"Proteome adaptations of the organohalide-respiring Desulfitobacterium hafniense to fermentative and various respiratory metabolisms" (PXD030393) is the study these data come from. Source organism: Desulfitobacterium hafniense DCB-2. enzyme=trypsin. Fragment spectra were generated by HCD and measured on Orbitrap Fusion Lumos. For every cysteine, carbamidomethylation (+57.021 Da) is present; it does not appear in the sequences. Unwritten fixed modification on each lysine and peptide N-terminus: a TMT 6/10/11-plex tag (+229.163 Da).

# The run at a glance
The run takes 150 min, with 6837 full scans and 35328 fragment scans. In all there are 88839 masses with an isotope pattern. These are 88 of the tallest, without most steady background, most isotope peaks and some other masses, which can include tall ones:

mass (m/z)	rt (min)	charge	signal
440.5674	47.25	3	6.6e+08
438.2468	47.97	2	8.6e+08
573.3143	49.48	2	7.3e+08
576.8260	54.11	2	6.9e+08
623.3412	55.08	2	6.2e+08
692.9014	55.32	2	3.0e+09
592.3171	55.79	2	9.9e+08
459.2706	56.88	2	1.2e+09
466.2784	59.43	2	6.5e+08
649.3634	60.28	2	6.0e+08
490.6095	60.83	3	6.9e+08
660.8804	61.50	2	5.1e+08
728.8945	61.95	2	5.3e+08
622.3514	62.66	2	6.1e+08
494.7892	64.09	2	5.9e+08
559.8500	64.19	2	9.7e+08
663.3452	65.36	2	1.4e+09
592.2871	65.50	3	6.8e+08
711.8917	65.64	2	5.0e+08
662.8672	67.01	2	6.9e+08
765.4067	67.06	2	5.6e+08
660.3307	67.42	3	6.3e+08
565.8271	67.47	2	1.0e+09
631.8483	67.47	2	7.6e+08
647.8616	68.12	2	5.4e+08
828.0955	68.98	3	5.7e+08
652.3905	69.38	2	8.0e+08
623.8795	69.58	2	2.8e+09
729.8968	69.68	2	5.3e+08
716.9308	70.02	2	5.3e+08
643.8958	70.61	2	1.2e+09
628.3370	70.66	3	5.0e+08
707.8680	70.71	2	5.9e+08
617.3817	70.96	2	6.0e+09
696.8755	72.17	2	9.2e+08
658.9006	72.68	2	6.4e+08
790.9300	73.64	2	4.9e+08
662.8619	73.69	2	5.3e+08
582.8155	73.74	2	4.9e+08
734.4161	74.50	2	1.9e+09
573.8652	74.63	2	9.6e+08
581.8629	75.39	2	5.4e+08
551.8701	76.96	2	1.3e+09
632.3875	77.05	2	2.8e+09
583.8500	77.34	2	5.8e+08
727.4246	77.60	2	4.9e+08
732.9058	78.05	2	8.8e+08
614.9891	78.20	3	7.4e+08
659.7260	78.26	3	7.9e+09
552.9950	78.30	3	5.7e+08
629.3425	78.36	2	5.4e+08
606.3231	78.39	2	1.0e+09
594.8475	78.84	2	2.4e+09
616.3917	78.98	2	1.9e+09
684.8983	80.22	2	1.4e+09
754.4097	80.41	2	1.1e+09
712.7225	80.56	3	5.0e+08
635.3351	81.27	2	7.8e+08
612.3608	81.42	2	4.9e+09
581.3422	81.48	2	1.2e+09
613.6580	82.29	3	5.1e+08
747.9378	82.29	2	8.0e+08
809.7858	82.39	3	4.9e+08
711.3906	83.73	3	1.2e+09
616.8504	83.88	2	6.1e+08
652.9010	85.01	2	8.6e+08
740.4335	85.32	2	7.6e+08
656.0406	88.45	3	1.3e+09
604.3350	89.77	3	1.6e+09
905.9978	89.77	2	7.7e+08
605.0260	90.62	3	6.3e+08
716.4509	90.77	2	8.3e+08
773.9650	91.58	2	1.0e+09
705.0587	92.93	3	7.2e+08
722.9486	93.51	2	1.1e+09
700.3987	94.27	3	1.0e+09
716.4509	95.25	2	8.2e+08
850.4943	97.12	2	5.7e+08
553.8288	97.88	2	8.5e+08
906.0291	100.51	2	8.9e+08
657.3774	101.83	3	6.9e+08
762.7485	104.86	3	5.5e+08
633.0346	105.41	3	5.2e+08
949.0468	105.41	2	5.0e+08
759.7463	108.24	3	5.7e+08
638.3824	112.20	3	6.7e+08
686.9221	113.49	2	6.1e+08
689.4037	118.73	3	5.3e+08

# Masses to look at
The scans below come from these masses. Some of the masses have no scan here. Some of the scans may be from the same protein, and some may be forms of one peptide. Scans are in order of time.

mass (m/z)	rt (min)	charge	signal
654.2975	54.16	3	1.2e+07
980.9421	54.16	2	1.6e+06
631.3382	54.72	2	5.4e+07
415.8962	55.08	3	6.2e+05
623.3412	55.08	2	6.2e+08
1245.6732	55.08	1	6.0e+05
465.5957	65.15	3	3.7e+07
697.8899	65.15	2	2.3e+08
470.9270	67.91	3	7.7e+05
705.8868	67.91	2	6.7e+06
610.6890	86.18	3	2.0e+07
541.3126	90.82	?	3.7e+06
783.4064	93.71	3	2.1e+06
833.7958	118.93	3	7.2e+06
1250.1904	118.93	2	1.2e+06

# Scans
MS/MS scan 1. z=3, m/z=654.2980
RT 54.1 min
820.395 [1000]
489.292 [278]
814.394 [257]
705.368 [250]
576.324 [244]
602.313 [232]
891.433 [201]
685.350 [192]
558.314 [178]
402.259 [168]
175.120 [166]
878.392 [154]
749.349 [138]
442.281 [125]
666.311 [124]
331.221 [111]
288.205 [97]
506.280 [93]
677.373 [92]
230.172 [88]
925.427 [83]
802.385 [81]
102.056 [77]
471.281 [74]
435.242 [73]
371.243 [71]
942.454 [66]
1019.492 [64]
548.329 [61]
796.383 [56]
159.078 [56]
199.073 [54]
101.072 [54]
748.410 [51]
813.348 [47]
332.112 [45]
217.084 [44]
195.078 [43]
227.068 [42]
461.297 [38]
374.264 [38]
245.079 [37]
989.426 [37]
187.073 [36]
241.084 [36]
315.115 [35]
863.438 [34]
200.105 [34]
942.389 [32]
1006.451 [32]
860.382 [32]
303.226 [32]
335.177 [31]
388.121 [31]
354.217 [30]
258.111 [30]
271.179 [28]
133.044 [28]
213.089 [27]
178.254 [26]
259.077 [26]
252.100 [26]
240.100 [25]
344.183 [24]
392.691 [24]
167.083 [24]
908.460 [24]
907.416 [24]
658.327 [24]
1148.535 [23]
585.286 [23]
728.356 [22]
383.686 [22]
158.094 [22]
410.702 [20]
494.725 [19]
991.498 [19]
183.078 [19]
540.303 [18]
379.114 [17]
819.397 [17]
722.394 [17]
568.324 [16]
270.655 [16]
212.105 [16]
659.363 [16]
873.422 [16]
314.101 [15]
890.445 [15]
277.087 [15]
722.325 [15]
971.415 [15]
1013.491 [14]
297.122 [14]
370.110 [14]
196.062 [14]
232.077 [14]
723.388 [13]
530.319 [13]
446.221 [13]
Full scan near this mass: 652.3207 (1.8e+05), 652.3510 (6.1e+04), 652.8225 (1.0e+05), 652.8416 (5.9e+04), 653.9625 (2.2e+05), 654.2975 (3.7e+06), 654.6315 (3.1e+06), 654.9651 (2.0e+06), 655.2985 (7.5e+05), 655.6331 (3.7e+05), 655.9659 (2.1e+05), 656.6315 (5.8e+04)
Sequence: TASSEDAQEM(+15.99)CAM(+15.99)IR [very strong]
Source protein: Triosephosphate isomerase (tpiA, B8FXW1)
Fragment assignments: y(1) (175.120); y(2) (288.205); y(3) (435.242); y(4) (506.280); y(5) (666.311); y(6) (813.348); y(7) (942.389); b(1) (331.221); b(2) (402.259); b(3) (489.292); b(4) (576.324); b(5) (705.368); b(6) (820.395); b(7) (891.433); b(8) (1019.492); b(9) (1148.535); y(1)-NH3 (158.094); y(2)-NH3 (271.179); y(3)-CH4SO (371.243); y(4)-CH4SO (442.281); y(5)-CH4SO (602.313); y(6)-CH4SO (749.349); y(7)-CH4SO (878.392); y(8)-CH4SO (1006.451); b(3)-H2O (471.281); b(4)-H2O (558.314); b(6)-H2O (802.385); b(7)-H2O (873.422); a(1) (303.226); a(2) (374.264); a(3) (461.297); a(4) (548.329); a(5) (677.373); a(7) (863.438); a(8) (991.498); int(AS) (159.078); int(DA) (187.073); int(SE-H2O) (199.073); int(AQ) (200.105); int(SE) (217.084); int(ED-H2O) (227.068); int(CA) (232.077); int(QE-H2O) (240.100); int(ED) (245.079); int(QE) (258.111); int(EM(+15.99)-H2O) (259.077); int(EM(+15.99)) (277.087); int(SED-H2O) (314.101); int(SED) (332.112); int(M(+15.99)CA) (379.114); imm. Q (101.072); imm. E (102.056); imm. C(cam) (133.044); tag ion (230.172)

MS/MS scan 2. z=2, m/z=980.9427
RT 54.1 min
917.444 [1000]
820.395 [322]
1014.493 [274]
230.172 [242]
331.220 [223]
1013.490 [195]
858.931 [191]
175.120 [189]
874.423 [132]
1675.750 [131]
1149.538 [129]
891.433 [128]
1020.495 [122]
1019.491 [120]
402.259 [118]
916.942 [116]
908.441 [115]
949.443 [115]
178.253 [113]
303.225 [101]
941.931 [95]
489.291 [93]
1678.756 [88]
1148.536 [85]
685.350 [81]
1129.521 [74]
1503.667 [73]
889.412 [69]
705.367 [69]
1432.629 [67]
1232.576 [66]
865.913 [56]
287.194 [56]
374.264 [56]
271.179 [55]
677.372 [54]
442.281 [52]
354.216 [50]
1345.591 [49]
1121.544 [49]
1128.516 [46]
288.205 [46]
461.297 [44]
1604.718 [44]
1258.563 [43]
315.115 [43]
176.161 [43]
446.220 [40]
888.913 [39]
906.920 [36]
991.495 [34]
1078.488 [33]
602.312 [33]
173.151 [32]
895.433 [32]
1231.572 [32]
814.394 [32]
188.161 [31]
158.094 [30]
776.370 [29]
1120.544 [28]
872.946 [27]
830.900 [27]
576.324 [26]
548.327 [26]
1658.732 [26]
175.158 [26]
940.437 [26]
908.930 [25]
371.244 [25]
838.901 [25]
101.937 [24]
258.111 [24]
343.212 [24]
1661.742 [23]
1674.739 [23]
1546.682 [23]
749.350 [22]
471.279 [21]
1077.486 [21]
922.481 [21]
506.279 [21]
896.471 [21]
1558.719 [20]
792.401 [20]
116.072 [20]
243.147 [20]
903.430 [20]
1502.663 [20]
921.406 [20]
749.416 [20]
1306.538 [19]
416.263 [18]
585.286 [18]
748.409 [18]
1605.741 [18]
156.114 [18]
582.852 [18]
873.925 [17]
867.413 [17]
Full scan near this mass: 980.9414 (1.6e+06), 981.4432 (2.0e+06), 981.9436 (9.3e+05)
Same neutral mass as scan 1, in a different charge state and at about the same time. Shared peaks include that scan's b(5), b(6), b(7), b(8), b(9), y(1), y(2) and y(4).
Sequence: TASSEDAQEM(+15.99)CAM(+15.99)IR [very strong]
Source protein: Triosephosphate isomerase (tpiA, B8FXW1)
Fragment assignments: y(1) (175.120); y(2) (288.205); y(4) (506.279); b(1) (331.220); b(2) (402.259); b(3) (489.291); b(4) (576.324); b(5) (705.367); b(6) (820.395); b(7) (891.433); b(8) (1019.491); b(9) (1148.536); y(1)-NH3 (158.094); y(2)-NH3 (271.179); y(3)-CH4SO (371.244); y(4)-CH4SO (442.281); y(5)-CH4SO (602.312); y(6)-CH4SO (749.350); y(9)-CH4SO (1077.486); b(3)-H2O (471.279); b(10)-CH4SO (1231.572); a(1) (303.225); a(2) (374.264); a(3) (461.297); a(4) (548.327); a(5) (677.372); a(6) (792.401); a(8) (991.495); a(9) (1120.544); tag ion (230.172); b(8) M+1 (1020.495)

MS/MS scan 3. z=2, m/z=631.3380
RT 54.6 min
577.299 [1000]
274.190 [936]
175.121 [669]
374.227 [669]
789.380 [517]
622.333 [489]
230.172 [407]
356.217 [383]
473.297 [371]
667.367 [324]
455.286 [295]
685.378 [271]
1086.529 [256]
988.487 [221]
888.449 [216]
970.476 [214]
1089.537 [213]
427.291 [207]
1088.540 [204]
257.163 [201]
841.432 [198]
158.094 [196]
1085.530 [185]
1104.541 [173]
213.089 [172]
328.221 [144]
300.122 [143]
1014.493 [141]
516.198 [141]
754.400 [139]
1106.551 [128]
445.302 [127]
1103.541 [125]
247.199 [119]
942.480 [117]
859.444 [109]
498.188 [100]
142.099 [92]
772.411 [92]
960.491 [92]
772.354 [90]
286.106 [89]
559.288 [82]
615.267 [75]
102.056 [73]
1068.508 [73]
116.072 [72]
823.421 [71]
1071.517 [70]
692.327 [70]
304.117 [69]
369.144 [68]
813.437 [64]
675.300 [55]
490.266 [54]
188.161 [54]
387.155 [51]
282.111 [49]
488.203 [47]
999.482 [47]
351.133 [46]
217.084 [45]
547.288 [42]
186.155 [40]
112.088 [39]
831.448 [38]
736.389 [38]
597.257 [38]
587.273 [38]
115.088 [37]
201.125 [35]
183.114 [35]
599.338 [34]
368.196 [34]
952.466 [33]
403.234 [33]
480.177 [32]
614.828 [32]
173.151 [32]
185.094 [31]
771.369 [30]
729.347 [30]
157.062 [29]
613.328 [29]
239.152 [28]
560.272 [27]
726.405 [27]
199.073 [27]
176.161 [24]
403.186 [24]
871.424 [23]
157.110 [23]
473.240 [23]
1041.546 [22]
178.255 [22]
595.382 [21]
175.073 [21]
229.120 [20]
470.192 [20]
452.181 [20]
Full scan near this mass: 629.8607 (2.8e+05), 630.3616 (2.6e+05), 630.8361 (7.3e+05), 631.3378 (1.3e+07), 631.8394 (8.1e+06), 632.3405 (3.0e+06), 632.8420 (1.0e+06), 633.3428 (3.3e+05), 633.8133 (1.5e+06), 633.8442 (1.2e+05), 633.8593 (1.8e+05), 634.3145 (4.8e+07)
Sequence: unknown

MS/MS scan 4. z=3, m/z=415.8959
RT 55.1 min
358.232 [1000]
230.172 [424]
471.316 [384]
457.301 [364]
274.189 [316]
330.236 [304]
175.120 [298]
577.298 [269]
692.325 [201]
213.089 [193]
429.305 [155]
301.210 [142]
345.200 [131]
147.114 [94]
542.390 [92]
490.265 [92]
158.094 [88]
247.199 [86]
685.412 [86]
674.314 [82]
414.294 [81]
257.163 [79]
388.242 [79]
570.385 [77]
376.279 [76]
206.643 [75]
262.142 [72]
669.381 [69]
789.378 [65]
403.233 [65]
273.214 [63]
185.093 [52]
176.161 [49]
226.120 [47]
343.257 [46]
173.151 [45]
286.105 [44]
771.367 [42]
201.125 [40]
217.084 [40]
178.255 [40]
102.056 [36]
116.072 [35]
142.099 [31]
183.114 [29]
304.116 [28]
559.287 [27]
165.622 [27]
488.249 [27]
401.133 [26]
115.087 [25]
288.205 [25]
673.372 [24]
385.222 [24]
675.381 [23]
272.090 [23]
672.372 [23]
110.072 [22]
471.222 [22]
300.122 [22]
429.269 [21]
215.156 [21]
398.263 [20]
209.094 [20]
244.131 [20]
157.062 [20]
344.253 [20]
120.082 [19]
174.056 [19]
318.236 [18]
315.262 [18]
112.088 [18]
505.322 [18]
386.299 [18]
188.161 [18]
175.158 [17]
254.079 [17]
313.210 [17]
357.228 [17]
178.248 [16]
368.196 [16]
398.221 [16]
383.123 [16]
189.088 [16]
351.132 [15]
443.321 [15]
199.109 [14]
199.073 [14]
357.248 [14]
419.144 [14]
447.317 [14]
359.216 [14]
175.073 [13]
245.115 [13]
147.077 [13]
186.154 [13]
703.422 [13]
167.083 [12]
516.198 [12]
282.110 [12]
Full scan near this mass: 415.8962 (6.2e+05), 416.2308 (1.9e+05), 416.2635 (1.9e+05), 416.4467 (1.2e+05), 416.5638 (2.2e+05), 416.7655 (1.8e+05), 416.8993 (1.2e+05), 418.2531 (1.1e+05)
Sequence: QVPDSSEVR [very strong]
Source protein: Electron transfer flavoprotein small subunit (Dhaf_2776, B8FX81)
Fragment assignments: y(1) (175.120); y(2) (274.189); y(3) (403.233); y(4) (490.265); y(5) (577.298); y(6) (692.325); y(7) (789.378); b(1) (358.232); b(2) (457.301); b(4) (669.381); y(1)-NH3 (158.094); y(2)-NH3 (257.163); y(3)-H2O (385.222); y(5)-H2O (559.287); y(6)-H2O (674.314); y(7)-H2O (771.367); a(1) (330.236); a(2) (429.305); int(SS-CO) (147.077); int(SS-H2O) (157.062); int(SS) (175.073); int(PD-CO) (185.093); int(SE-CO) (189.088); int(SE-H2O) (199.073); int(PD) (213.089); int(SE) (217.084); int(PDS-H2O) (282.110); int(SSE-H2O) (286.105); int(PDS) (300.122); int(SSE) (304.116); int(DSSE) (419.144); int(PDSSE) (516.198); imm. E (102.056); imm. R-NH3 (112.088); tag ion (230.172)

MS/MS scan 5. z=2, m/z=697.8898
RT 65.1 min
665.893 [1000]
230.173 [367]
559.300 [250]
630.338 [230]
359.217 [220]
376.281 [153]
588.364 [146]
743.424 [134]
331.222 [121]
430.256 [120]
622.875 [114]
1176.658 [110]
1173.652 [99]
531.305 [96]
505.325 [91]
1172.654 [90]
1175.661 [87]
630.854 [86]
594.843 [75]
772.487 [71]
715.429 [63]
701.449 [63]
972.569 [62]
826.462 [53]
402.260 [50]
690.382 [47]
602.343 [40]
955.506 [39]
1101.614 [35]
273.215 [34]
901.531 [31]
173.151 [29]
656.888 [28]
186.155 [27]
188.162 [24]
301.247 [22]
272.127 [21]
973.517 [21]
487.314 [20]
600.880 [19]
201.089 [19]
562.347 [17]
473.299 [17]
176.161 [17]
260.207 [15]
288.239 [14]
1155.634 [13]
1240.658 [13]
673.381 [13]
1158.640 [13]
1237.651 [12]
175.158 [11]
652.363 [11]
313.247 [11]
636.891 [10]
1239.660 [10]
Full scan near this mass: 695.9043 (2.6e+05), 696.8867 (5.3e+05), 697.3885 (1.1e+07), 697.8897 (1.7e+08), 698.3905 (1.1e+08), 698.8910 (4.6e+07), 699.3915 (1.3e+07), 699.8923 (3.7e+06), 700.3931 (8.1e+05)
Sequence: EAEALM(+15.99)EK [very strong]
Source protein: NADH-quinone oxidoreductase subunit B (nuoB, B8FRK6)
Fragment assignments: y(1) (376.281); y(2) (505.325); y(3) (652.363); b(1) (359.217); b(2) (430.256); b(3) (559.300); b(4) (630.338); b(5) (743.424); y(2)-H2O (487.314); y(3)-CH4SO (588.364); y(4)-CH4SO (701.449); y(5)-CH4SO (772.487); y(6)-CH4SO (901.531); y(7)-CH4SO (972.569); b(6)-CH4SO (826.462); b(7)-CH4SO (955.506); a(1) (331.222); a(2) (402.260); a(3) (531.305); a(4) (602.343); a(5) (715.429); precursor-CH4SO++ (665.893); int(AEA) (272.127); tag ion (230.173)

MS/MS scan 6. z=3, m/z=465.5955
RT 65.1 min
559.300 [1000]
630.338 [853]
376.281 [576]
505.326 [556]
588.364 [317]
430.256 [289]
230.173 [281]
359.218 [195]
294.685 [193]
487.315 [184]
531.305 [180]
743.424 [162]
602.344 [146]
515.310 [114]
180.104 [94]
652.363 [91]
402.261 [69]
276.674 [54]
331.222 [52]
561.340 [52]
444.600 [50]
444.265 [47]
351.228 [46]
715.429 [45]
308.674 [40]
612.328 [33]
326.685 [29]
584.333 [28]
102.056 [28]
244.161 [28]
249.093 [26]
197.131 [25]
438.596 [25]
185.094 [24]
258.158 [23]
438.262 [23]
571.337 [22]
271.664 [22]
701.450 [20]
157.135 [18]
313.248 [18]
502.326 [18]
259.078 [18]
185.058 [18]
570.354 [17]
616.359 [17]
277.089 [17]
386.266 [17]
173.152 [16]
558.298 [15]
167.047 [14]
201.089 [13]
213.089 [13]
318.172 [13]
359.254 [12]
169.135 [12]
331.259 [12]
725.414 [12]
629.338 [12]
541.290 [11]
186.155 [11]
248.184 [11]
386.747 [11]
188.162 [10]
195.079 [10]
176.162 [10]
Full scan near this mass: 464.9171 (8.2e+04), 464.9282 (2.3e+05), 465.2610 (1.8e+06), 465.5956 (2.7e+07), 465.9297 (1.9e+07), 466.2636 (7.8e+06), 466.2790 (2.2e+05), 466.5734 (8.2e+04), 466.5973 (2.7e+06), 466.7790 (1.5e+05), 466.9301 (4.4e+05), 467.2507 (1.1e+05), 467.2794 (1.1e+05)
Same neutral mass as scan 5, in a different charge state and at about the same time. Shared peaks include that scan's b(1), b(2), b(3), b(4), b(5), y(1), y(2) and y(3).
Sequence: EAEALM(+15.99)EK [very strong]
Source protein: NADH-quinone oxidoreductase subunit B (nuoB, B8FRK6)
Fragment assignments: y(1) (376.281); y(2) (505.326); y(3) (652.363); y(3)++ (326.685); b(1) (359.218); b(2) (430.256); b(3) (559.300); b(4) (630.338); b(5) (743.424); y(1)-NH3 (359.254); y(2)-H2O (487.315); y(2)-H2O++ (244.161); y(3)-CH4SO (588.364); y(3)-CH4SO++ (294.685); y(3)-NH3++ (318.172); y(4)-CH4SO (701.450); b(3)-H2O (541.290); b(4)-H2O (612.328); b(5)-H2O (725.414); a(1) (331.222); a(2) (402.261); a(3) (531.305); a(4) (602.344); a(5) (715.429); precursor-CH4SO+++ (444.265); int(AE) (201.089); int(M(+15.99)E-CO) (249.093); int(M(+15.99)E-H2O) (259.078); int(M(+15.99)E) (277.089); imm. E (102.056); tag ion (230.173); precursor-CH4SO+++ M+1 (444.600)

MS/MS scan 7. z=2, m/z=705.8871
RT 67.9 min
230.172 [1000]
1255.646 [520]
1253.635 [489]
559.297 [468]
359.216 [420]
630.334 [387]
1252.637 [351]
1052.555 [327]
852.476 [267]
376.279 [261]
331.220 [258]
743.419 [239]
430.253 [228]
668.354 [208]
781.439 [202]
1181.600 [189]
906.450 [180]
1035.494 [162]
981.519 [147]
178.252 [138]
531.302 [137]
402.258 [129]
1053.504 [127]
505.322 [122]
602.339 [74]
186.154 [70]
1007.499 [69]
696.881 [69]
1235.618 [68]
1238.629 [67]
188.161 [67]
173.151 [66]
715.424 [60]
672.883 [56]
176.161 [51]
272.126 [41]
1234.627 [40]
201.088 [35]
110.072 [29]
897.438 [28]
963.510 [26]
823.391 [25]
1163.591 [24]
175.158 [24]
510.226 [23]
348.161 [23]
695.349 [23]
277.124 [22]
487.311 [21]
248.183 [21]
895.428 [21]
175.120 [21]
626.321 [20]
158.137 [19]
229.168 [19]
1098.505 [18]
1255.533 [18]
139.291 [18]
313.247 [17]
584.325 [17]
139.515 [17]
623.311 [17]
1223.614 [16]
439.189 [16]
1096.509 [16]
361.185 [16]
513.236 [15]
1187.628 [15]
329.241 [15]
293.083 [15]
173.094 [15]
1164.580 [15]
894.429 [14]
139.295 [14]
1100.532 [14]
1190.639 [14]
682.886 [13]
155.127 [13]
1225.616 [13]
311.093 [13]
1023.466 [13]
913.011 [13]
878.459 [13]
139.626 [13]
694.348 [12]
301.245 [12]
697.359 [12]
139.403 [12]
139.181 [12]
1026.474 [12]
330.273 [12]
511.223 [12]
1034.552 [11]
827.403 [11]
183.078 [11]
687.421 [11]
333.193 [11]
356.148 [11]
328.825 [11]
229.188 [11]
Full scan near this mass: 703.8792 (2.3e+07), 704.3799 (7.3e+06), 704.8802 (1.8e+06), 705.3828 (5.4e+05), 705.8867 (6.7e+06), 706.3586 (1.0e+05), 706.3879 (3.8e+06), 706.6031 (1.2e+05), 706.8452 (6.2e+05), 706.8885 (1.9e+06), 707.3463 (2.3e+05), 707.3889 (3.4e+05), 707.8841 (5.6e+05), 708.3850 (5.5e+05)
Against scan 5, this peptide measures about 15.99 Da heavier. The peaks in common include scan 5's b(1), b(2), b(3), b(4), b(5), y(1) and y(2). Moved by the same mass: scan 5's y(3) to 668.354.
Sequence: EAEALM(+31.99)EK [strong]
Source protein: NADH-quinone oxidoreductase subunit B (nuoB, B8FRK6)
Fragment assignments: y(1) (376.279); y(2) (505.322); y(3) (668.354); y(4) (781.439); y(5) (852.476); y(6) (981.519); y(7) (1052.555); b(1) (359.216); b(2) (430.253); b(3) (559.297); b(4) (630.334); b(5) (743.419); b(6) (906.450); b(7) (1035.494); y(2)-H2O (487.311); y(6)-H2O (963.510); y(7)-H2O (1034.552); a(1) (331.220); a(2) (402.258); a(3) (531.302); a(4) (602.339); a(5) (715.424); a(6) (878.459); a(7) (1007.499); precursor-H2O++ (696.881); int(AE-CO) (173.094); int(AE-H2O) (183.078); int(AE) (201.088); int(AEA) (272.126); int(LM(+31.99)) (277.124); int(M(+31.99)E) (293.083); int(ALM(+31.99)) (348.161); tag ion (230.172)

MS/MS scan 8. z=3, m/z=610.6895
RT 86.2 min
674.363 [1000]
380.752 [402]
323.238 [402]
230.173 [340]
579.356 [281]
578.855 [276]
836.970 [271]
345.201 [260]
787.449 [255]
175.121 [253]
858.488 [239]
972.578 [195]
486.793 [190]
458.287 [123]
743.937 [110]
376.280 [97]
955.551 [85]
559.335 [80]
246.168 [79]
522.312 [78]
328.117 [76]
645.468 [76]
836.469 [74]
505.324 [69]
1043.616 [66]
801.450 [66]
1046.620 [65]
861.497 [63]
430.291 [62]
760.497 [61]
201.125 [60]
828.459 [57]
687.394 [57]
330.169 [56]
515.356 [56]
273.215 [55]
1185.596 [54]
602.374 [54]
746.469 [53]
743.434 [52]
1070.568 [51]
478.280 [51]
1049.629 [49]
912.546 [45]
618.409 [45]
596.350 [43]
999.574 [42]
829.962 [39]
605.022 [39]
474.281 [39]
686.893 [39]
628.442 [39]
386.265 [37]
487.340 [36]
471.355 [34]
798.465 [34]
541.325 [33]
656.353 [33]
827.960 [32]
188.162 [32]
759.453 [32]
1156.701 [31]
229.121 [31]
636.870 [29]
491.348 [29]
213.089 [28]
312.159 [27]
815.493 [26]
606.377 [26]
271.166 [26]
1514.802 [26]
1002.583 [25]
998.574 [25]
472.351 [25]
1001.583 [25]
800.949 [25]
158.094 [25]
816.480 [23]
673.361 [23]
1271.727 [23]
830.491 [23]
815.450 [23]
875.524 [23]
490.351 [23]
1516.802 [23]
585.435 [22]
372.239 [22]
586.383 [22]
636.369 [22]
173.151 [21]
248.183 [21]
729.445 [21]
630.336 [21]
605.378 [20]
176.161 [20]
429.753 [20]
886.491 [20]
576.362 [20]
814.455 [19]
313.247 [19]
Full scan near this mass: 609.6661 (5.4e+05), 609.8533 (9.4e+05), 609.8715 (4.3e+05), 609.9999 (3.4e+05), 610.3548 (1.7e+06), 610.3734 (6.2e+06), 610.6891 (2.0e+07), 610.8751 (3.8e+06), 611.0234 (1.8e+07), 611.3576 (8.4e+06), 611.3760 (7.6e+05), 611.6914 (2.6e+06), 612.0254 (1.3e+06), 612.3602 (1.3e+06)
Sequence: DLTDLAPDDLKR [very strong]
Source protein: Triosephosphate isomerase (tpiA, B8FXW1)
Fragment assignments: y(1) (175.121); y(3) (645.468); y(3)++ (323.238); y(4) (760.497); y(4)++ (380.752); y(5) (875.524); y(6) (972.578); y(6)++ (486.793); y(7) (1043.616); y(7)++ (522.312); y(8) (1156.701); y(8)++ (578.855); y(9) (1271.727); y(9)++ (636.369); y(10)++ (686.893); y(11)++ (743.434); b(1) (345.201); b(2) (458.287); b(3) (559.335); b(4) (674.363); b(5) (787.449); b(6) (858.488); b(8) (1070.568); b(9) (1185.596); y(1)-NH3 (158.094); y(2)-NH3 (515.356); y(3)-NH3 (628.442); y(4)-NH3++ (372.239); y(5)-NH3++ (429.753); y(6)-NH3 (955.551); y(6)-NH3++ (478.280); b(3)-H2O (541.325); b(4)-H2O (656.353); a(2) (430.291); a(5) (759.453); a(6) (830.491); int(DL-CO) (201.125); int(PD) (213.089); int(DL) (229.121); int(LTD-H2O) (312.159); int(PDD) (328.117); int(LTD) (330.169); int(LK) (471.355); int(DLK) (586.383); int(PDDLK) (798.465); tag ion (230.173); y(8)++ M+1 (579.356); y(9)++ M+1 (636.870); y(10)++ M+1 (687.394)

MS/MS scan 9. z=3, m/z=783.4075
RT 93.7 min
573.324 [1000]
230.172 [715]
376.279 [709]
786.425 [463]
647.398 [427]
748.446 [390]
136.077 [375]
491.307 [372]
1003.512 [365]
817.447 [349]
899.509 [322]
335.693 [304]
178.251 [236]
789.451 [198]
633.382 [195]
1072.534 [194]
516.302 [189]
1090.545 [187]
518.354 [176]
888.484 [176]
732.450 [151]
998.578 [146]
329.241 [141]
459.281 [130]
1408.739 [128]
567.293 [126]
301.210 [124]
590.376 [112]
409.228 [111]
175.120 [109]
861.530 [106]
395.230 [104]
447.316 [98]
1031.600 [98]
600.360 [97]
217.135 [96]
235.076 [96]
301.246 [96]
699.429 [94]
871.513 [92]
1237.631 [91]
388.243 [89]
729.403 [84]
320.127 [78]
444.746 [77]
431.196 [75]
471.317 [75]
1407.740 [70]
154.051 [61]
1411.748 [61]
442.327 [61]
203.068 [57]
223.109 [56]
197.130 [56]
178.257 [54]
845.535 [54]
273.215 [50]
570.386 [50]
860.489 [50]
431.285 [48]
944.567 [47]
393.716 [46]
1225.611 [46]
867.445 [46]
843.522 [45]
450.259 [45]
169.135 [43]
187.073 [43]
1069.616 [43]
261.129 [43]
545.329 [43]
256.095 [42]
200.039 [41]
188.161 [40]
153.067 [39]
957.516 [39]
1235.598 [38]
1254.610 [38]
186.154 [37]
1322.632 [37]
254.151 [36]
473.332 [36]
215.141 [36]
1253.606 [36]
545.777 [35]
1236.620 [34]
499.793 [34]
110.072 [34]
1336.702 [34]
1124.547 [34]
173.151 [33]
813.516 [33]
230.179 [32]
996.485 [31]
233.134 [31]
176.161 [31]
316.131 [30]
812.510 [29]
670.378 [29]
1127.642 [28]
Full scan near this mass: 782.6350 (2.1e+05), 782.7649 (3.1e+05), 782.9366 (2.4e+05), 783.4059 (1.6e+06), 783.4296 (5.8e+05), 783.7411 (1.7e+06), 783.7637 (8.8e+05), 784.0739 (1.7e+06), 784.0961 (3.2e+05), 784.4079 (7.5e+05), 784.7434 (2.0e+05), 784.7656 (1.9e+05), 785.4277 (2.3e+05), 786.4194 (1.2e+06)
Sequence: ASAGGPFADSYSM(+15.99)LTGVDK [very strong]
Source protein: NADH-quinone oxidoreductase subunit B (nuoB, B8FRK6)
Fragment assignments: y(1) (376.279); y(2) (491.307); y(3) (590.376); y(4) (647.398); y(5) (748.446); y(6) (861.530); b(1) (301.210); b(2) (388.243); b(3) (459.281); b(4) (516.302); b(5) (573.324); b(6) (670.378); b(7) (817.447); b(8) (888.484); b(9) (1003.512); b(10) (1090.545); b(11) (1253.606); y(6)-H2O (843.522); y(7)-CH4SO (944.567); y(8)-CH4SO (1031.600); b(10)-H2O (1072.534); b(11)-H2O (1235.598); b(12)-H2O (1322.632); a(1) (273.215); a(3) (431.285); a(5) (545.329); a(7) (789.451); a(8) (860.489); a(11) (1225.611); int(AD) (187.073); int(LT-H2O) (197.130); int(DS) (203.068); int(LT) (215.141); int(M(+15.99)L-CO) (233.134); int(SM(+15.99)) (235.076); int(M(+15.99)L) (261.129); int(PFAD) (431.196); imm. Y (136.077); tag ion (230.172); b(11) M+1 (1254.610)

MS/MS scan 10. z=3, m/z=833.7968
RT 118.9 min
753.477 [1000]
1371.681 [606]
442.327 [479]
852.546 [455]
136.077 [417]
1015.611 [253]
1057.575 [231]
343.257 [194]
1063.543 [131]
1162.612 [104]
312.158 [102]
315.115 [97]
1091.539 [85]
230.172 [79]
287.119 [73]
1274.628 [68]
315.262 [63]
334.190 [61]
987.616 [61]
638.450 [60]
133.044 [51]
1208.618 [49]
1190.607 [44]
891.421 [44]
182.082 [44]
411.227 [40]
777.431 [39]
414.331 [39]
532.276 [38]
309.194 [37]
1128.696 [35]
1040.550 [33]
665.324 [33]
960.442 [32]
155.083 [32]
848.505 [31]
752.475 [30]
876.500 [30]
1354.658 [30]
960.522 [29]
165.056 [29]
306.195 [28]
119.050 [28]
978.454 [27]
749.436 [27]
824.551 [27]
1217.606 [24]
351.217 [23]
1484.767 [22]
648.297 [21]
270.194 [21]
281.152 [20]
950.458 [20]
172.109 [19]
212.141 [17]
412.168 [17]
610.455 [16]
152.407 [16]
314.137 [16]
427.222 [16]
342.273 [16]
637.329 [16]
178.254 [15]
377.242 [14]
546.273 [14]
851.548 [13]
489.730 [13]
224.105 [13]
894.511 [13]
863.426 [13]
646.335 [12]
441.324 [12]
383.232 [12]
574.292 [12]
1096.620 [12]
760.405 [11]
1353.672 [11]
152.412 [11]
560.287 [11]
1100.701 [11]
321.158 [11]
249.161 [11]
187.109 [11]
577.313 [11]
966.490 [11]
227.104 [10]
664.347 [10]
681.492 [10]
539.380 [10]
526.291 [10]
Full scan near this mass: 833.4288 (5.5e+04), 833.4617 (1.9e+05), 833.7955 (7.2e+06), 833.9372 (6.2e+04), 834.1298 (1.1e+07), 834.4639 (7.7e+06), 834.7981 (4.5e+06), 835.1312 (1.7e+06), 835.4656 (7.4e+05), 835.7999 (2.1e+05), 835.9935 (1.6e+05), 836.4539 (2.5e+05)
Sequence: IVPVDVYIPGCPPRPESLVY [very strong]
Source protein: NADH-quinone oxidoreductase subunit B (nuoB, B8FRK6)
Fragment assignments: y(1) (182.082); y(2) (281.152); y(8) (960.522); y(9) (1057.575); y(10) (1217.606); y(11) (1274.628); y(12) (1371.681); y(13) (1484.767); b(1) (343.257); b(2) (442.327); b(3) (539.380); b(4) (638.450); b(5) (753.477); b(6) (852.546); b(7) (1015.611); b(8) (1128.696); y(9)-NH3 (1040.550); y(12)-H2O (1353.672); y(12)-NH3 (1354.658); a(1) (315.262); a(2) (414.331); a(4) (610.455); a(6) (824.551); a(7) (987.616); a(8) (1100.701); int(PG) (155.083); int(PE) (227.104); int(PVD) (312.158); int(PES) (314.137); int(PGC) (315.115); int(PPR) (351.217); int(VPVD) (411.227); int(PGCP) (412.168); int(PESL) (427.222); int(PESLV) (526.291); int(PVDVY) (574.292); int(PPRPE) (577.313); int(PPRPES) (664.347); int(PGCPPR) (665.324); imm. C(cam) (133.044); imm. Y (136.077); tag ion (230.172)

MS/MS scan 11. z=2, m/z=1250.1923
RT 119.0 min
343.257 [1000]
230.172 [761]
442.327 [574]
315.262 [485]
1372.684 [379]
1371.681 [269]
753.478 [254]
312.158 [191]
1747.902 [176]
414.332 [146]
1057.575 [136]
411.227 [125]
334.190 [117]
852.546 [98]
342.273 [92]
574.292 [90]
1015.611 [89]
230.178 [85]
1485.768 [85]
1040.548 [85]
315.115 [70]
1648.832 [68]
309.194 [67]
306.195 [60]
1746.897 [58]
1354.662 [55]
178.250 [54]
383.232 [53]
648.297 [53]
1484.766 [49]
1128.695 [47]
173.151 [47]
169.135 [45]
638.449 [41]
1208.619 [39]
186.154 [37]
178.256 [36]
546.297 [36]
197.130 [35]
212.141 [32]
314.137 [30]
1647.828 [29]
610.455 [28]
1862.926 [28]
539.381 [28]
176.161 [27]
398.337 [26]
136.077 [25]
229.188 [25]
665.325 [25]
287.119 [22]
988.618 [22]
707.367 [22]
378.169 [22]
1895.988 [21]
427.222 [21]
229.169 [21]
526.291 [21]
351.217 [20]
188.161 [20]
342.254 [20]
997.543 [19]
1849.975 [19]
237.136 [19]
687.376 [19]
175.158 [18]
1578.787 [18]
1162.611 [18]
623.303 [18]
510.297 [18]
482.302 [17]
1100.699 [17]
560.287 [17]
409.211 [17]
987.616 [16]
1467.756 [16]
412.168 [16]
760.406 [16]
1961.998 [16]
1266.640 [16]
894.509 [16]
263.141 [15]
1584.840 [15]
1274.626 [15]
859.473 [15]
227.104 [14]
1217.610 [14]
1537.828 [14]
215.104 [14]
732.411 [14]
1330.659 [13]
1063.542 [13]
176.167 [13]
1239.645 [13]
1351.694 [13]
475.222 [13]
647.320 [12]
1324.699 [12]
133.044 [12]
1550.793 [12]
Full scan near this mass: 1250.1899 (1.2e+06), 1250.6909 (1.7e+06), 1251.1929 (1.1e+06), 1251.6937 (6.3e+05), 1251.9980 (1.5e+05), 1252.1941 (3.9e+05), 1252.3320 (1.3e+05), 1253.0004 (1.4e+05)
The same neutral mass as scan 10, at another charge and at about the same time. Shared peaks include that scan's b(6), b(7), b(8), y(9), y(10), y(11), y(12) and y(13).
Sequence: IVPVDVYIPGCPPRPESLVY [very strong]
Source protein: NADH-quinone oxidoreductase subunit B (nuoB, B8FRK6)
Fragment assignments: y(6) (707.367); y(9) (1057.575); y(10) (1217.610); y(11) (1274.626); y(12) (1371.681); y(13) (1484.766); y(14) (1647.828); y(15) (1746.897); b(1) (343.257); b(2) (442.327); b(3) (539.381); b(4) (638.449); b(5) (753.478); b(6) (852.546); b(7) (1015.611); b(8) (1128.695); y(2)-H2O (263.141); y(9)-NH3 (1040.548); y(12)-NH3 (1354.662); a(1) (315.262); a(2) (414.332); a(4) (610.455); a(7) (987.616); a(8) (1100.699); int(VP-CO) (169.135); int(VP) (197.130); int(VD) (215.104); int(PE) (227.104); int(PVD) (312.158); int(PES) (314.137); int(PGC) (315.115); int(PPR) (351.217); int(DVY) (378.169); int(VPVD) (411.227); int(PGCP) (412.168); int(PESL) (427.222); int(PESLV) (526.291); int(PVDVY) (574.292); int(PGCPPR) (665.325); int(PVDVYI) (687.376); imm. C(cam) (133.044); imm. Y (136.077); tag ion (230.172); y(12) M+1 (1372.684); y(13) M+1 (1485.768)

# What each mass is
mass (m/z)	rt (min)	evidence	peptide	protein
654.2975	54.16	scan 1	TASSEDAQEM(+15.99)CAM(+15.99)IR	tpiA
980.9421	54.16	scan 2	TASSEDAQEM(+15.99)CAM(+15.99)IR	tpiA
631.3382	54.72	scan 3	not assigned	-
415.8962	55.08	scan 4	QVPDSSEVR	Electron transfer flavoprotein small subunit (B8FX81)
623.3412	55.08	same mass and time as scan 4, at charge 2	QVPDSSEVR	Electron transfer flavoprotein small subunit (B8FX81)
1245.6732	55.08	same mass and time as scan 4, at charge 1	QVPDSSEVR	Electron transfer flavoprotein small subunit (B8FX81)
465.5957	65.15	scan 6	EAEALM(+15.99)EK	nuoB
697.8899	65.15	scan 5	EAEALM(+15.99)EK	nuoB
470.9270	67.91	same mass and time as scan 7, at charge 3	EAEALM(+31.99)EK	nuoB
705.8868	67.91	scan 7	EAEALM(+31.99)EK	nuoB
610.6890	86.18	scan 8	DLTDLAPDDLKR	tpiA
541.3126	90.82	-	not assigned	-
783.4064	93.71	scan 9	ASAGGPFADSYSM(+15.99)LTGVDK	nuoB
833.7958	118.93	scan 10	IVPVDVYIPGCPPRPESLVY	nuoB
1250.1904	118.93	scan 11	IVPVDVYIPGCPPRPESLVY	nuoB

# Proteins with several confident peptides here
- Scans 1, 2 and 8: 2 peptides of Triosephosphate isomerase (tpiA, B8FXW1). These scans cover residues 152-163 and 179-193 of its 255 residues.
- Scans 5, 6, 7, 9, 10 and 11: 3 peptides of NADH-quinone oxidoreductase subunit B (nuoB, B8FRK6). These scans cover residues 11-18 and 113-151 of its 173 residues.